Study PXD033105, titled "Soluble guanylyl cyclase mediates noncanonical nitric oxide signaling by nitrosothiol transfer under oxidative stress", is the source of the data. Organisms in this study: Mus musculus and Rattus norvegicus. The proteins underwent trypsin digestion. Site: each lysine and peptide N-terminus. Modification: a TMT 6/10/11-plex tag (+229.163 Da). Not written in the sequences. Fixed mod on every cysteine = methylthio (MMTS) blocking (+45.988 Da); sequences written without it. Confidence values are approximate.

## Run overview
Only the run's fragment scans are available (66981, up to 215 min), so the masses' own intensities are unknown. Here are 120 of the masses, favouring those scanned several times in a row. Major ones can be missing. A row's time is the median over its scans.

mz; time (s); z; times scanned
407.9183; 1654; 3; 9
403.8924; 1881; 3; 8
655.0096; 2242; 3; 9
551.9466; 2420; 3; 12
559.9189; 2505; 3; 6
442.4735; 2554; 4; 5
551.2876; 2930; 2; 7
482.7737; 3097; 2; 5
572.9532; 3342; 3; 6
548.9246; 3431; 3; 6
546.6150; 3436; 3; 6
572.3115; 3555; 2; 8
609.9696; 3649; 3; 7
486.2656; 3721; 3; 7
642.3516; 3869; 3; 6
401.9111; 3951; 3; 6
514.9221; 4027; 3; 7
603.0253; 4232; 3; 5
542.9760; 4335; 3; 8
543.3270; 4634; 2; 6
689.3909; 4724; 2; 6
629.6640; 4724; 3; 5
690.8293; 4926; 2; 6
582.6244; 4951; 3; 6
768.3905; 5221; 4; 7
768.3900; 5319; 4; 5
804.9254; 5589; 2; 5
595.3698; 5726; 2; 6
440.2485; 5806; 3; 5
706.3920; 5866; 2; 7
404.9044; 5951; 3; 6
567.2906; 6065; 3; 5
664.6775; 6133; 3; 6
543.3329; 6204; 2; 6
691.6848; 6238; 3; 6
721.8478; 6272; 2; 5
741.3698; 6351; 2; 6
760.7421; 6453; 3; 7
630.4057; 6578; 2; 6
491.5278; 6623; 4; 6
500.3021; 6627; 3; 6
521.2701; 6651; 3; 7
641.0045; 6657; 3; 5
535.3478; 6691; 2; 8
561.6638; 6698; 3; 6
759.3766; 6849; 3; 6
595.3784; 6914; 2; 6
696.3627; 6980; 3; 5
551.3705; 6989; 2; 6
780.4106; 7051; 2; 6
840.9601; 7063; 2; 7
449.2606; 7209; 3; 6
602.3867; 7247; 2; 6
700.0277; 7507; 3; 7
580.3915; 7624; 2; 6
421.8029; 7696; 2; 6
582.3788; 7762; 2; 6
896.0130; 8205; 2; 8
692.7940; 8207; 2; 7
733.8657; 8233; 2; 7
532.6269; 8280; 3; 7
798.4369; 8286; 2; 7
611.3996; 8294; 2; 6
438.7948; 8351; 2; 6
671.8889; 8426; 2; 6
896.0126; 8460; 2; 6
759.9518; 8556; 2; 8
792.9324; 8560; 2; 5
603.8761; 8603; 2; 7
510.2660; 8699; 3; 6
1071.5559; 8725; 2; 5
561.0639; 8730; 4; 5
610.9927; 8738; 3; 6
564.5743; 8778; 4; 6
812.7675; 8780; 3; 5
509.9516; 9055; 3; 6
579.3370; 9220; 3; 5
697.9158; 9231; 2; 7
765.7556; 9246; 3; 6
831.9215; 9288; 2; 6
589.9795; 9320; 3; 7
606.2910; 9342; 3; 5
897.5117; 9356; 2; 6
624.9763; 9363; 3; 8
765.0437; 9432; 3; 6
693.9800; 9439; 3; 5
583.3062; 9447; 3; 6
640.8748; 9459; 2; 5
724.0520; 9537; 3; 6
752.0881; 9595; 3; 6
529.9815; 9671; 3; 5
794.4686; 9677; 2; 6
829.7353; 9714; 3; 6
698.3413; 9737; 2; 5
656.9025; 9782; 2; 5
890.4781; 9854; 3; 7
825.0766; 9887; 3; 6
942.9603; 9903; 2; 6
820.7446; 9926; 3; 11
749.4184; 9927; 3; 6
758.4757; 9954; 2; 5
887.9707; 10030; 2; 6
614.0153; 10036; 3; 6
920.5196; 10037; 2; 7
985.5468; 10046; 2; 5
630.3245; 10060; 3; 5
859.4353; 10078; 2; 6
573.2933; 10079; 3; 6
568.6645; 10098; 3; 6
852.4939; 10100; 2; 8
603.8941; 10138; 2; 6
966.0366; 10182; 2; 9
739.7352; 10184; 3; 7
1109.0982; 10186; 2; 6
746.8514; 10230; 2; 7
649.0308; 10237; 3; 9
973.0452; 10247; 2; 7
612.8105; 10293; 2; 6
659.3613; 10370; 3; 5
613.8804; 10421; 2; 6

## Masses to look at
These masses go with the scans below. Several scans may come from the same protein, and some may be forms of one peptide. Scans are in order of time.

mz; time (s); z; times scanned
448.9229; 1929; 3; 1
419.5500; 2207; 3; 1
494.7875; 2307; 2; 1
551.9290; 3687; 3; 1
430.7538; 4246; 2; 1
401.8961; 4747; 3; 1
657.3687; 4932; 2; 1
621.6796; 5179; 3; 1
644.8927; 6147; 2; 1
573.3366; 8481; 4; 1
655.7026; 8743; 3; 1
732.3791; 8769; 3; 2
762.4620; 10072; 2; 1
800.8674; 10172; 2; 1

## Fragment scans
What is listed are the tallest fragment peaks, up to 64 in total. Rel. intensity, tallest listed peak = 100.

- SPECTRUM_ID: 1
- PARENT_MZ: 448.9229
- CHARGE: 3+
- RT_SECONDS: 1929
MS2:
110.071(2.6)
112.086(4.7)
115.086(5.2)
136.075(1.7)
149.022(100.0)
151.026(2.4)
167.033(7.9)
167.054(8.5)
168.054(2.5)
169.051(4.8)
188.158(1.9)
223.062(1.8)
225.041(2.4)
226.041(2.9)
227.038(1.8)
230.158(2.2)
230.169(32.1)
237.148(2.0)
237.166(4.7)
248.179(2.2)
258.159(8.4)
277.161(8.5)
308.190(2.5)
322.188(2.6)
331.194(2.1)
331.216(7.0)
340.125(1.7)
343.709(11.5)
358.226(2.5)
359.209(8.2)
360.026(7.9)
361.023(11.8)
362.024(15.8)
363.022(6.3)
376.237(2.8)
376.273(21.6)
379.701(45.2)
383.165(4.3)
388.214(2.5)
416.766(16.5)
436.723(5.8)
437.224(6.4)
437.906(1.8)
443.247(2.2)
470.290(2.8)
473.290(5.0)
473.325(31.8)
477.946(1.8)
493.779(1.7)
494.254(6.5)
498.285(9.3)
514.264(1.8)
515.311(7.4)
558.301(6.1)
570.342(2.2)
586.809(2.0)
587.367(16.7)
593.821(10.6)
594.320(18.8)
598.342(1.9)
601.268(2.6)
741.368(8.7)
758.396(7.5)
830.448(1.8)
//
Peak assignments: y1 +K (376.273); y2 +P (473.325); y2++ (237.166); y3 +N (587.367); y5 +QD (830.448); y6++ +R (493.779); b1 +E (359.209); b2 +R (515.311); b2++ (258.159); b3++ +Q (322.188); b4 +D (758.396); b4++ (379.701); b5++ +N (436.723); y3-NH3 (570.342); b2-NH3 (498.285); b4-NH3 (741.368); a1 (331.216); parent-NH3+++ (443.247); imm R-NH3 (112.086); whole tag (230.169); b5++ 13C (437.224)
Top candidate: ERQDNPK
Confidence: near certain, 99%
From: Serine/threonine-protein phosphatase 4 regulatory subunit 3A (Ppp4r3a, Q6P2K6, Mus musculus)

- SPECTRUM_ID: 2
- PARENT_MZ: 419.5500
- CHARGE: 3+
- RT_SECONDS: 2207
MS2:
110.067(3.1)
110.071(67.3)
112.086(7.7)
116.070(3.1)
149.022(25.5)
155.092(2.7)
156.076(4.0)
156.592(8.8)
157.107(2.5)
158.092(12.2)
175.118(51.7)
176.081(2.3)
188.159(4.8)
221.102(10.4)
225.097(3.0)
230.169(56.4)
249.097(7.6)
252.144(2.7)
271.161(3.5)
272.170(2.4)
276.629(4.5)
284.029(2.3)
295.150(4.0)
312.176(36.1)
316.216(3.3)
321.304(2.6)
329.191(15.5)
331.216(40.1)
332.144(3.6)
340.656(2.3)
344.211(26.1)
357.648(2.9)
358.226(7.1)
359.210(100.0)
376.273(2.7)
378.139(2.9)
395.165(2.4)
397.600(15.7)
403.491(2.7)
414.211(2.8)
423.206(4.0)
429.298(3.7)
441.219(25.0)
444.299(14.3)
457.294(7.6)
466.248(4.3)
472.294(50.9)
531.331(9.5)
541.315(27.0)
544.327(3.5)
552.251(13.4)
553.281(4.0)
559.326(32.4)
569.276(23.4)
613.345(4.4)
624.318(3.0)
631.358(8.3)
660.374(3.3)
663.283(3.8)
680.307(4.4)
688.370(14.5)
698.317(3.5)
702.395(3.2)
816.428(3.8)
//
Peak assignments: y1 +R (175.118); y2 +H (312.176); y2++ (156.592); y3 +E (441.219); y4 +Q (569.276); y5 +E (698.317); b1 +E (359.210); b2 +L (472.294); b3 +S (559.326); b4 +E (688.370); b5 +Q (816.428); y1-H2O (157.107); y1-NH3 (158.092); y2-NH3 (295.150); y3-H2O (423.206); y4-NH3 (552.251); y4-NH3++ (276.629); y5-H2O (680.307); y5-H2O++ (340.656); b3-H2O (541.315); a1 (331.216); a2 (444.299); a3 (531.331); a4 (660.374); int QEH (395.165); imm H (110.071); imm R-NH3 (112.086); whole tag (230.169)
Top candidate: ELSEQEHR
Confidence: near certain, 99%
From: Smad nuclear interacting protein 1 (Snip1, Q5M9G6, Rattus norvegicus)

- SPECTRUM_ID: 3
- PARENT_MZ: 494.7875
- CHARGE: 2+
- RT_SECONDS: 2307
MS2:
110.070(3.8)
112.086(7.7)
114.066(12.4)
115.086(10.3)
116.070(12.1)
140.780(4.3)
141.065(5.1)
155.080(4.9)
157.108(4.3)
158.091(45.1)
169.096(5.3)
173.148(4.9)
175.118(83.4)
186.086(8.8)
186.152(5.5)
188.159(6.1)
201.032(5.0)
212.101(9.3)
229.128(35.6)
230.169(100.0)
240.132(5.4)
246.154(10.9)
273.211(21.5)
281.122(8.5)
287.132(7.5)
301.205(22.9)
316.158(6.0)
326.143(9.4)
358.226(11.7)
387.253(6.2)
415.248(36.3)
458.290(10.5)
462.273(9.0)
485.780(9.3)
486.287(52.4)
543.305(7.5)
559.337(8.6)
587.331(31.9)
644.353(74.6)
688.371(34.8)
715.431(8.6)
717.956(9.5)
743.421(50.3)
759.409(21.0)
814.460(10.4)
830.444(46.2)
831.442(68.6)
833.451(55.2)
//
Peak assignments: y1 +R (175.118); y2 +A (246.154); y8 (688.371); b1 +A (301.205); b2 +G (358.226); b3 +G (415.248); b4 +A (486.287); b5 +T (587.331); b6 +G (644.353); b7 +V (743.421); b8 +A (814.460); y1-H2O (157.108); y1-NH3 (158.091); y2-NH3 (229.128); a1 (273.211); a3 (387.253); a4 (458.290); a5 (559.337); a7 (715.431); parent-H2O++ (485.780); int GGA (186.086); int GGAT (287.132); imm R-NH3 (112.086); whole tag (230.169)
Top candidate: AGGATGVAR
Confidence: near certain, 99%
From: DENN domain containing 2B (Dennd2b, A0A8I6AKA1, Rattus norvegicus)

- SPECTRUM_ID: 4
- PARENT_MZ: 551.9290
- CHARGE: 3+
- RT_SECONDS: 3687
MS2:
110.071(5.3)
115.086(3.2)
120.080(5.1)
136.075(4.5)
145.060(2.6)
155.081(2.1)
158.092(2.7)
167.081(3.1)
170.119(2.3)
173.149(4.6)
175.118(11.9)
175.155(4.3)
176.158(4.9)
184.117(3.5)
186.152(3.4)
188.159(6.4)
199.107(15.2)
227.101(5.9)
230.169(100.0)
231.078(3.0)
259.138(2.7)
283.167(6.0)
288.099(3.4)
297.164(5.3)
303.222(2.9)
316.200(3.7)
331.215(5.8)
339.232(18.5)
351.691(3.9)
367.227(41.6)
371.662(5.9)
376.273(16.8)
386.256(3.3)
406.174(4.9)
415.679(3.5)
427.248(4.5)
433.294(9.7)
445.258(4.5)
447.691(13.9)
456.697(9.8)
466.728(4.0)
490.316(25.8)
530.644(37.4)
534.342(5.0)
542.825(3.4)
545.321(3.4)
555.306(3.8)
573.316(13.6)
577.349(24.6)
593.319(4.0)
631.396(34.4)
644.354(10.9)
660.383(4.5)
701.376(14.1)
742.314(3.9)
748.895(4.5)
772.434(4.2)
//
Peak assignments: y1 +K (376.273); y2 +G (433.294); y3 +G (490.316); y4 +S (577.349); b1 +H (367.227); b1++ (184.117); b3 +PE (593.319); b3++ (297.164); b4 +C (742.314); b4++ (371.662); y5-CH4SO (660.383); b5-H2O++ (406.174); b6-H2O++ (456.697); a1 (339.232); imm H (110.071); whole tag (230.169)
Top candidate: HPECSTM[Oxidation]SGGK
Confidence: near certain, 99%
From: tRNA N6-adenosine threonylcarbamoyltransferase, mitochondrial (Osgepl1, Q4V7F3, Rattus norvegicus)
Likely interfering peptide: GASQAGM[Oxidation]TAPGTK/3 at m/z 550.96, with b3 (445.258); y3 (534.342); b4 (573.316); y4 (631.396); b5 (644.354); b6 (701.376)

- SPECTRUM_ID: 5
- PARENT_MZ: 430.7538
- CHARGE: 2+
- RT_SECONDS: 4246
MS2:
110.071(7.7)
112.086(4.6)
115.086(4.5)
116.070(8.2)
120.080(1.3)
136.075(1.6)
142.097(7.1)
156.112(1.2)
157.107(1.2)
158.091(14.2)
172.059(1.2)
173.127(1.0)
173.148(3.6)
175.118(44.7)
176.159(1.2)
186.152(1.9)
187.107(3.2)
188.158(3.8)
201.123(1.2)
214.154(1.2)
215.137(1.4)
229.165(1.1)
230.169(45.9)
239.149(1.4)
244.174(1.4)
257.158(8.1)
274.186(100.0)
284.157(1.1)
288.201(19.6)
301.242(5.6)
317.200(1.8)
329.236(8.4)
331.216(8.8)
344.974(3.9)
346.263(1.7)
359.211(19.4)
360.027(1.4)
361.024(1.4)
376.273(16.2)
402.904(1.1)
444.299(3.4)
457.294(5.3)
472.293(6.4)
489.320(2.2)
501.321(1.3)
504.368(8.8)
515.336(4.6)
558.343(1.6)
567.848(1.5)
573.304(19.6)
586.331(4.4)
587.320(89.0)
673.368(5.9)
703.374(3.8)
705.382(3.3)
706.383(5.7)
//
Peak assignments: no ion series assigned
Top candidate: unassigned

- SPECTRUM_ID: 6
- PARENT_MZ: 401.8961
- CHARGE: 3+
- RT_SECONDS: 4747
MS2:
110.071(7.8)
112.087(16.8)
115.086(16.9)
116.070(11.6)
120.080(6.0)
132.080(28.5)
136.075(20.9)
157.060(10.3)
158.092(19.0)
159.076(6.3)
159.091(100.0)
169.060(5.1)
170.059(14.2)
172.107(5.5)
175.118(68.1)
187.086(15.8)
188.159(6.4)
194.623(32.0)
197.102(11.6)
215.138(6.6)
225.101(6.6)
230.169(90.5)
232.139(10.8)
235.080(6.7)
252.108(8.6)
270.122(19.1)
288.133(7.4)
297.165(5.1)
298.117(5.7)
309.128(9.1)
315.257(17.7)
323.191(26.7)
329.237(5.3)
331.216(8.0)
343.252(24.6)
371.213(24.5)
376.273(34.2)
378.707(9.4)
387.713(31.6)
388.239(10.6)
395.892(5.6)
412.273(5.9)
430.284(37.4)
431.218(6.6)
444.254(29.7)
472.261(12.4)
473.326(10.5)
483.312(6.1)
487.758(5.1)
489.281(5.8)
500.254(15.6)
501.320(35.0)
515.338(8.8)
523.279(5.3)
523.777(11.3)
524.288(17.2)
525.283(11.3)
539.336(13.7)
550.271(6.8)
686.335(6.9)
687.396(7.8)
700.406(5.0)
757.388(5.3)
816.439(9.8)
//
Peak assignments: y1 +R (175.118); y2 +R (331.216); y3 +G (388.239); y3++ (194.623); y7++ (431.218); b1 +I (343.252); b2 +S (430.284); b3 +A (501.320); b4 +W (687.396); b5 +E (816.439); y1-NH3 (158.092); y3-NH3 (371.213); y4-NH3 (500.254); y5-NH3 (686.335); b2-H2O (412.273); b3-H2O (483.312); a1 (315.257); a3 (473.326); parent-H2O+++ (395.892); int SA (159.076); imm R-NH3 (112.087); imm W (159.091); whole tag (230.169)
Top candidate: ISAWEGRR
Confidence: near certain, 99%
From: DENN domain containing 2B (Dennd2b, A0A8I6AKA1, Rattus norvegicus)

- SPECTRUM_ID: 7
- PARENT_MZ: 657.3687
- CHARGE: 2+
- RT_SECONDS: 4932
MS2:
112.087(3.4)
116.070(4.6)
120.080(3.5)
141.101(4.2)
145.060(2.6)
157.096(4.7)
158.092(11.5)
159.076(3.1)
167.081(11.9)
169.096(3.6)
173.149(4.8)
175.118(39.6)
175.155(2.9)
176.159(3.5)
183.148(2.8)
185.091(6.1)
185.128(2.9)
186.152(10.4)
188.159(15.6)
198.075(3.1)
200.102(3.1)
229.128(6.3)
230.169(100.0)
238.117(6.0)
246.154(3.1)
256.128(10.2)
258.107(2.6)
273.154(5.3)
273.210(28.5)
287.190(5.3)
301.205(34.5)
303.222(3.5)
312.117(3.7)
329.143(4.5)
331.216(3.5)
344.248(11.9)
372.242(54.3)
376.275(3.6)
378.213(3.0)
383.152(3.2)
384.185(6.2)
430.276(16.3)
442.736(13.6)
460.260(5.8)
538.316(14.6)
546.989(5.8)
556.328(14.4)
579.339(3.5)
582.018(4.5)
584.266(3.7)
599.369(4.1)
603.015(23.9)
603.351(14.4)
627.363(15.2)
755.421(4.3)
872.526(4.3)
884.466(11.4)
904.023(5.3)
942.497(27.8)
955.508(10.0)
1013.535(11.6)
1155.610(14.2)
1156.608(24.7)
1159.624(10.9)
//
Peak assignments: y1 +R (175.118); y2 +A (246.154); y4 +AL (430.276); y9 (942.497); y10 +A (1013.535); b1 +A (301.205); b2 +A (372.242); b4 +PS (556.328); b5 +A (627.363); b6 +Q (755.421); b7 +E (884.466); b8 +A (955.508); y1-NH3 (158.092); y2-NH3 (229.128); b4-H2O (538.316); a1 (273.210); a2 (344.248); a5 (599.369); int AP-CO (141.101); int PS-CO (157.096); int SA (159.076); int PS-H2O (167.081); int AP (169.096); int PS (185.091); int AL (185.128); int AQ (200.102); int APS-H2O (238.117); int APS (256.128); int QE (258.107); int AQE (329.143); int PSAQ (384.185); int PSAQEA (584.266); imm R-NH3 (112.087); whole tag (230.169)
Top candidate: AAPSAQEALAR
Confidence: near certain, 99%
From: Charged multivesicular body protein 4c (Chmp4c, Q569C1, Rattus norvegicus)

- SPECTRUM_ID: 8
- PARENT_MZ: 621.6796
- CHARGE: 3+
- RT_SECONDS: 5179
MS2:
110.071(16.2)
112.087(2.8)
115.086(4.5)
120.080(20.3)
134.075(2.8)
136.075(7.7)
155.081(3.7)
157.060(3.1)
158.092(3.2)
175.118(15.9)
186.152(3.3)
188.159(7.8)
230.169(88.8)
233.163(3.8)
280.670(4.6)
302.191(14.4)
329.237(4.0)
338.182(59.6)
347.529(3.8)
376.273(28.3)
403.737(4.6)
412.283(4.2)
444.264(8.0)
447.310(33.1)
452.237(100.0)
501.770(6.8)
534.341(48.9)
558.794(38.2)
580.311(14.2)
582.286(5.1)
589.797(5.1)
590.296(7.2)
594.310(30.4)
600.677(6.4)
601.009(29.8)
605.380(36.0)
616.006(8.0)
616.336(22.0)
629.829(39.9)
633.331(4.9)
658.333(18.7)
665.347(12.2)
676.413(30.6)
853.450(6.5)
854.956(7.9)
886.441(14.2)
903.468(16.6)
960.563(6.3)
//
Peak assignments: y1 +K (376.273); y2 +A (447.310); y3 +S (534.341); y4 +A (605.380); y5 +A (676.413); y8 +VNA (960.563); b3++ +SRS (280.670); b4++ +D (338.182); b6 +ID (903.468); b6++ (452.237); b7++ +V (501.770); b8++ +N (558.794); b9++ +A (594.310); b10++ +A (629.829); b11++ +A (665.347); b4-NH3 (658.333); b6-NH3 (886.441); parent-NH3+++ (616.006); imm R-NH3 (112.087); whole tag (230.169)
Top candidate: SRSDIDVNAAASAK
Confidence: near certain, 99%
From: CLIP-associating protein 1 (Clasp1, Q80TV8, Mus musculus)

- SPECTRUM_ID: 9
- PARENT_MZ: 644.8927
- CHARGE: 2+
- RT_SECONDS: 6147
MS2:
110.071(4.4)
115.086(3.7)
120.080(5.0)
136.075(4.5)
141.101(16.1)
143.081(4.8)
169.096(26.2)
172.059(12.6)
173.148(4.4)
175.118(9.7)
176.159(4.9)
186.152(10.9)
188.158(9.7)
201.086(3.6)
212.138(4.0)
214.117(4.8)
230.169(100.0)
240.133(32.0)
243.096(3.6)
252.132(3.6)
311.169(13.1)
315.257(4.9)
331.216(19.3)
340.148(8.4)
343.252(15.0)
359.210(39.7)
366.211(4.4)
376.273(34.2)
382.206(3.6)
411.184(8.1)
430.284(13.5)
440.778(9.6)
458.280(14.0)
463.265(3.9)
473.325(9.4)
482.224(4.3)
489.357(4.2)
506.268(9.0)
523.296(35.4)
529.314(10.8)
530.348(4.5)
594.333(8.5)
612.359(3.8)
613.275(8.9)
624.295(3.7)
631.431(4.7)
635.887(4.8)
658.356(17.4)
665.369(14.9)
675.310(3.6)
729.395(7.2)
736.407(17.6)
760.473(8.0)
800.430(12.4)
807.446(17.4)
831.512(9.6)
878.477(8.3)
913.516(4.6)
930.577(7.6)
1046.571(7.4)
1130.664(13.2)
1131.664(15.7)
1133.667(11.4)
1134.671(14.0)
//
Peak assignments: y1 +K (376.273); y2 +I (489.357); y4 +AA (631.431); y5 +E (760.473); y6 +A (831.512); y7 +V (930.577); b1 +E (359.210); b2 +V (458.280); b3 +A (529.314); b4 +E (658.356); b5 +A (729.395); b6 +A (800.430); b7 +I (913.516); a1 (331.216); a2 (430.284); parent-H2O++ (635.887); whole tag (230.169)
Top candidate: EVAEAAIK
Confidence: near certain, 99%
From: tRNA N6-adenosine threonylcarbamoyltransferase, mitochondrial (Osgepl1, Q4V7F3, Rattus norvegicus)

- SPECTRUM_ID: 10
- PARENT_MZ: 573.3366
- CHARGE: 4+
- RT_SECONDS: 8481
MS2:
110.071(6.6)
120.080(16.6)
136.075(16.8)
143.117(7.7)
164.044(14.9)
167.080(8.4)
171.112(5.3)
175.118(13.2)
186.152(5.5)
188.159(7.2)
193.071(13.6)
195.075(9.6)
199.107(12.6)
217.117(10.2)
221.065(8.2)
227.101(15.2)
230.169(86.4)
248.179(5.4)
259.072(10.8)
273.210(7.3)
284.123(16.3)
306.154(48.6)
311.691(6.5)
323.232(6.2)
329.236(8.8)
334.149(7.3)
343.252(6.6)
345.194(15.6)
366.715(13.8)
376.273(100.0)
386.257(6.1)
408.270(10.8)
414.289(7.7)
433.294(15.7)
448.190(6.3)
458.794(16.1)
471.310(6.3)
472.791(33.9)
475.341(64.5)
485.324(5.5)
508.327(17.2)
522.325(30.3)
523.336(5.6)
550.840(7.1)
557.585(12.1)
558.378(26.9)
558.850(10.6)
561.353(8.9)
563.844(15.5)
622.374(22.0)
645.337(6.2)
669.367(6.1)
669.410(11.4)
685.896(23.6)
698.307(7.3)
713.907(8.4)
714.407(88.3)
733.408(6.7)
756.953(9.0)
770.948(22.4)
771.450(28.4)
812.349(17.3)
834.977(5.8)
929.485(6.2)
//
Peak assignments: y1 +K (376.273); y2 +V (475.341); y3 +M[Oxidation] (622.374); y3++ (311.691); b1 +D (345.194); b3++ +LK (408.270); b4++ +E (472.791); b5++ +V (522.325); b8++ +TPE (685.896); b9++ +G (714.407); b10++ +L (770.948); b11++ +Q (834.977); y3-CH4SO (558.378); y4-NH3 (733.408); b6-H2O++ (563.844); int GL-CO (143.117); int GL (171.112); int TP (199.107); int PE (227.101); int PEG (284.123); whole tag (230.169); b10++ 13C (771.450)
Top candidate: DLKEVTPEGLQM[Oxidation]VK
Confidence: near certain, 99%
From: Bifunctional phosphoribosylaminoimidazole carboxylase/phosphoribosylaminoimidazole succinocarboxamide synthetase (Paics, P51583, Rattus norvegicus)

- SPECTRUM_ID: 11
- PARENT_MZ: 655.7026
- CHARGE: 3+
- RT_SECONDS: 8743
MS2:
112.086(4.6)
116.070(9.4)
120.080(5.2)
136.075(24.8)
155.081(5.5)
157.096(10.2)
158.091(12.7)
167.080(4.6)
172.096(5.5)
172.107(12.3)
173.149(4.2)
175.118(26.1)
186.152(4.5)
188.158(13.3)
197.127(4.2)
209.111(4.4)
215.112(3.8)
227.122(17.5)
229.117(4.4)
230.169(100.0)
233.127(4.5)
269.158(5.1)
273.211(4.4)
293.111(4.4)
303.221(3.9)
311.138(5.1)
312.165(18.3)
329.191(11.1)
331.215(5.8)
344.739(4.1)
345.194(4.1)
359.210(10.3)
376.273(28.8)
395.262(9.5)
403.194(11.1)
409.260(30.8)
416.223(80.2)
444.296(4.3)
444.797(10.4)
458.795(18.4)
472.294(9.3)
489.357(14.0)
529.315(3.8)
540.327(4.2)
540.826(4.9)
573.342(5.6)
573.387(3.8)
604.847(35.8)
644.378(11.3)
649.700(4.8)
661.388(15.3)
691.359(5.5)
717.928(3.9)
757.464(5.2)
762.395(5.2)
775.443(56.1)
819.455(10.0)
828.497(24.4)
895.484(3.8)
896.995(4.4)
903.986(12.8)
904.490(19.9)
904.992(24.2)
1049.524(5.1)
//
Peak assignments: y1 +R (175.118); y3 +PG (329.191); y4 +S (416.223); y9 (1049.524); b1 +T (331.215); b2++ +K (344.739); b3++ +E (409.260); b4++ +V (458.795); b5++ +Y (540.327); b6++ +E (604.847); b7++ +L (661.388); b8++ +L (717.928); b9++ +D (775.443); y1-NH3 (158.091); y2-NH3 (215.112); y3-NH3 (312.165); a1 (303.221); parent-H2O+++ (649.700); int PG (155.081); int EV (229.117); int YE (293.111); imm R-NH3 (112.086); imm Y (136.075); whole tag (230.169); b5++ 13C (540.826)
Top candidate: TKEVYELLDSPGR
Confidence: near certain, 99%
From: Bifunctional phosphoribosylaminoimidazole carboxylase/phosphoribosylaminoimidazole succinocarboxamide synthetase (Paics, P51583, Rattus norvegicus)

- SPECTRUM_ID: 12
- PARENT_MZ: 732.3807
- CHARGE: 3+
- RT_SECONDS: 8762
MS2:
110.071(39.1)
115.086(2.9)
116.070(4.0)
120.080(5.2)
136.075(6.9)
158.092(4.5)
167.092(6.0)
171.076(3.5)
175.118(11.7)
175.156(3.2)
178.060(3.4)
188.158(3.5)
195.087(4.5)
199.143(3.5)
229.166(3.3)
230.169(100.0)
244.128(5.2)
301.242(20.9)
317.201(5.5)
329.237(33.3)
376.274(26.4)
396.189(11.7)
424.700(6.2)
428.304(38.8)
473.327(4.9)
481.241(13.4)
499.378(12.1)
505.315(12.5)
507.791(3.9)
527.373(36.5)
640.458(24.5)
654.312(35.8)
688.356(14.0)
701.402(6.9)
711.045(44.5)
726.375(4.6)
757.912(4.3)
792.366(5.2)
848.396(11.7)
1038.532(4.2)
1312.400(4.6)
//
Peak assignments: y1 +K (376.274); y2 +E (505.315); y3 +C (654.312); y4++ +H (396.189); y5 +G (848.396); y5++ (424.700); y6++ +L (481.241); b1 +V (329.237); b2 +V (428.304); b3 +V (527.373); b4 +L (640.458); a1 (301.242); a3 (499.378); parent-CH4SO+++ (711.045); parent-H2O+++ (726.375); int GH-CO (167.092); int GH (195.087); int VV (199.143); imm H (110.071); whole tag (230.169)
Top candidate: VVVLM[Oxidation]GSTSDLGHCEK
Confidence: near certain, 99%
From: Bifunctional phosphoribosylaminoimidazole carboxylase/phosphoribosylaminoimidazole succinocarboxamide synthetase (Paics, P51583, Rattus norvegicus)

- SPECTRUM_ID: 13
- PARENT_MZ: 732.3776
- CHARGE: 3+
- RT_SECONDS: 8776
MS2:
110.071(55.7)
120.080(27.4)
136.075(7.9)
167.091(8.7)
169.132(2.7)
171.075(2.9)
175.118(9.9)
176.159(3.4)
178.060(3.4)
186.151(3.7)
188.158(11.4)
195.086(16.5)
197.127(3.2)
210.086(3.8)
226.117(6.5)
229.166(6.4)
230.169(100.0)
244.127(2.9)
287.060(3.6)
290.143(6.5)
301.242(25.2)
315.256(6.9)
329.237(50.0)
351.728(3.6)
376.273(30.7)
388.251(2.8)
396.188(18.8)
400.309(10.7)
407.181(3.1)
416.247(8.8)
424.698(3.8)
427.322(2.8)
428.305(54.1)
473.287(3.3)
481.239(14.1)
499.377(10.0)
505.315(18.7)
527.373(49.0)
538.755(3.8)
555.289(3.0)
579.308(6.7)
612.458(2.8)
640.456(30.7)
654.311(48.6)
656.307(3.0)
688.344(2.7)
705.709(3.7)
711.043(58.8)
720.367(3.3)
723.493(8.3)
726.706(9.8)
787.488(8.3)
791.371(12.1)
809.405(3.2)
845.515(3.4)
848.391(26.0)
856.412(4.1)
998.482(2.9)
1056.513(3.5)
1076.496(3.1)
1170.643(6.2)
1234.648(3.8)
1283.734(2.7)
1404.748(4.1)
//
Same precursor as scan 12 and at about the same time. The peaks in common include that scan's b4, y1, y2, y3, y4++, y5, y5++ and y6++.
Peak assignments: y1 +K (376.273); y2 +E (505.315); y3 +C (654.311); y4 +H (791.371); y4++ (396.188); y5 +G (848.391); y5++ (424.698); y6++ +L (481.239); y7 +D (1076.496); y7++ (538.755); b1 +V (329.237); b2 +V (428.305); b3 +V (527.373); b4 +L (640.456); b5 +M[Oxidation] (787.488); b10 (1234.648); b12 +LG (1404.748); b5-CH4SO (723.493); b10-CH4SO (1170.643); b11-CH4SO (1283.734); a1 (301.242); a2 (400.309); a3 (499.377); a4 (612.458); parent-CH4SO+++ (711.043); parent-NH3+++ (726.706); int GH-CO (167.091); int GH (195.086); int HC (287.060); imm H (110.071); whole tag (230.169)
Top candidate: VVVLM[Oxidation]GSTSDLGHCEK
Confidence: near certain, 99%
From: Bifunctional phosphoribosylaminoimidazole carboxylase/phosphoribosylaminoimidazole succinocarboxamide synthetase (Paics, P51583, Rattus norvegicus)

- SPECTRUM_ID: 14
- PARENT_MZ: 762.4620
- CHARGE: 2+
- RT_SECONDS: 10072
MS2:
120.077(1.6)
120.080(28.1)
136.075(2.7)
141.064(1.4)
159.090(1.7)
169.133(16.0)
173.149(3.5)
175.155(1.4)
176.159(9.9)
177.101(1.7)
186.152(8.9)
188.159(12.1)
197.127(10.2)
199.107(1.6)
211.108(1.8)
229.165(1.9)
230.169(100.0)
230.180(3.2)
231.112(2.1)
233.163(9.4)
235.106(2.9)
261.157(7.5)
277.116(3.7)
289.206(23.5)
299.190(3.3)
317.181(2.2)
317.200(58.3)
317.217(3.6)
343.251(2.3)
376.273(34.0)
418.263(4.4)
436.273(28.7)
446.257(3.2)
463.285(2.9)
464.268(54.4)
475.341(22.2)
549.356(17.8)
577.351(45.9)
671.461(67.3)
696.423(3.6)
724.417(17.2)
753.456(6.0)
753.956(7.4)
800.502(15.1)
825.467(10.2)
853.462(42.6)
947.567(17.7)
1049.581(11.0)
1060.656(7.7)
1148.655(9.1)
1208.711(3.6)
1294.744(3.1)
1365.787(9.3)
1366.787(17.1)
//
Peak assignments: y1 +K (376.273); y2 +V (475.341); y4 +PV (671.461); y5 +E (800.502); y6 +F (947.567); y7 +L (1060.656); b1 +S (317.200); b2 +F (464.268); b3 +L (577.351); b4 +F (724.417); b5 +E (853.462); b7 +PV (1049.581); b8 +V (1148.655); b2-H2O (446.257); a1 (289.206); a2 (436.273); a3 (549.356); a4 (696.423); a5 (825.467); parent-H2O++ (753.456); int PV-CO (169.133); int PV (197.127); int FL-CO (233.163); int FL (261.157); int FE (277.116); imm F (120.080); whole tag (230.169); parent-H2O++ 13C (753.956)
Top candidate: SFLFEPVVK
Confidence: near certain, 99%
From: Serine/threonine-protein phosphatase 4 regulatory subunit 3A (Ppp4r3a, Q6P2K6, Mus musculus)

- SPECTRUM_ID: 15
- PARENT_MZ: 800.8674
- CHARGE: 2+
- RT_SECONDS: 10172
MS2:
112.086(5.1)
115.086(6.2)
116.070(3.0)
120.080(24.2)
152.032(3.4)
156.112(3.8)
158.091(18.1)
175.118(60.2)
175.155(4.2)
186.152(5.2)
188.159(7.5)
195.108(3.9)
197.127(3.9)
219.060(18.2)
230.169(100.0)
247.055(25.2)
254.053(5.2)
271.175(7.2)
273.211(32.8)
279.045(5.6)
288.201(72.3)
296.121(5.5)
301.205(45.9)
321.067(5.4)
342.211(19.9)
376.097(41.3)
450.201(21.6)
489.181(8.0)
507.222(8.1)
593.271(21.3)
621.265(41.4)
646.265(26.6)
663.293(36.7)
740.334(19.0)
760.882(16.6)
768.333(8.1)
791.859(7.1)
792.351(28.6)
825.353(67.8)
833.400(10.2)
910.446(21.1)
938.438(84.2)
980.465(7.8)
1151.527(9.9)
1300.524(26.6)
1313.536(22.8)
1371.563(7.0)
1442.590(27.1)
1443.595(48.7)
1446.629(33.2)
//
Peak assignments: y1 +R (175.118); y2 +L (288.201); y5 +PCE (663.293); y7 +GI (833.400); y8 +F (980.465); y10 +GN (1151.527); y11 +C (1300.524); b1 +A (301.205); b2 +C (450.201); b3 +G (507.222); b4 +N (621.265); b5 +F (768.333); b6 +G (825.353); b7 +I (938.438); b10 +PCE (1313.536); y1-NH3 (158.091); y2-NH3 (271.175); y5-NH3 (646.265); a1 (273.211); a4 (593.271); a5 (740.334); a7 (910.446); parent-H2O++ (791.859); parent-NH3++ (792.351); int PC-CO (219.060); int PC (247.055); int CE (279.045); int CGN (321.067); int PCE (376.097); int IPCE (489.181); imm R-NH3 (112.086); imm F (120.080); whole tag (230.169)
Top candidate: ACGNFGIPCELR
Confidence: near certain, 99%
From: Bifunctional phosphoribosylaminoimidazole carboxylase/phosphoribosylaminoimidazole succinocarboxamide synthetase (Paics, P51583, Rattus norvegicus)

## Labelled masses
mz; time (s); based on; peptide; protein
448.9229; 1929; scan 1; ERQDNPK; Ppp4r3a
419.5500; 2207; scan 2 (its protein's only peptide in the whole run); ELSEQEHR; Snip1 (rests on one peptide)
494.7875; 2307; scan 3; AGGATGVAR; Dennd2b
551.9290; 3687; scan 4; HPECSTM[Oxidation]SGGK; Osgepl1
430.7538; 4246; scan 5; no label; -
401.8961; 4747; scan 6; ISAWEGRR; Dennd2b
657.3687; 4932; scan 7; AAPSAQEALAR; Chmp4c
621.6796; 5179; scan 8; SRSDIDVNAAASAK; Clasp1
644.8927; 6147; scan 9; EVAEAAIK; Osgepl1
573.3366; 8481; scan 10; DLKEVTPEGLQM[Oxidation]VK; Paics
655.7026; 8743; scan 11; TKEVYELLDSPGR; Paics
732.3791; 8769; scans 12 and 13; VVVLM[Oxidation]GSTSDLGHCEK; Paics
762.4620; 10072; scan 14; SFLFEPVVK; Ppp4r3a
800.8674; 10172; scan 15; ACGNFGIPCELR; Paics

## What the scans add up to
- Scans 1 and 14: 2 peptides of Serine/threonine-protein phosphatase 4 regulatory subunit 3A (Ppp4r3a, Q6P2K6, Mus musculus). These scans cover residues 564-572 and 636-642 of its 820 residues.
- Scans 3 and 6: 2 peptides of DENN domain containing 2B (Dennd2b, A0A8I6AKA1, Rattus norvegicus). These scans cover residues 246-253 and 416-424 of its 1215 residues.
- Scans 4 and 9: 2 peptides of tRNA N6-adenosine threonylcarbamoyltransferase, mitochondrial (Osgepl1, Q4V7F3, Rattus norvegicus). These scans cover residues 213-223 and 399-406 of its 414 residues.
- Scans 10, 11, 12, 13 and 15: 4 peptides of Bifunctional phosphoribosylaminoimidazole carboxylase/phosphoribosylaminoimidazole succinocarboxamide synthetase (Paics, P51583, Rattus norvegicus). These scans cover residues 18-30, 233-246, 268-283 and 287-298 of its 425 residues.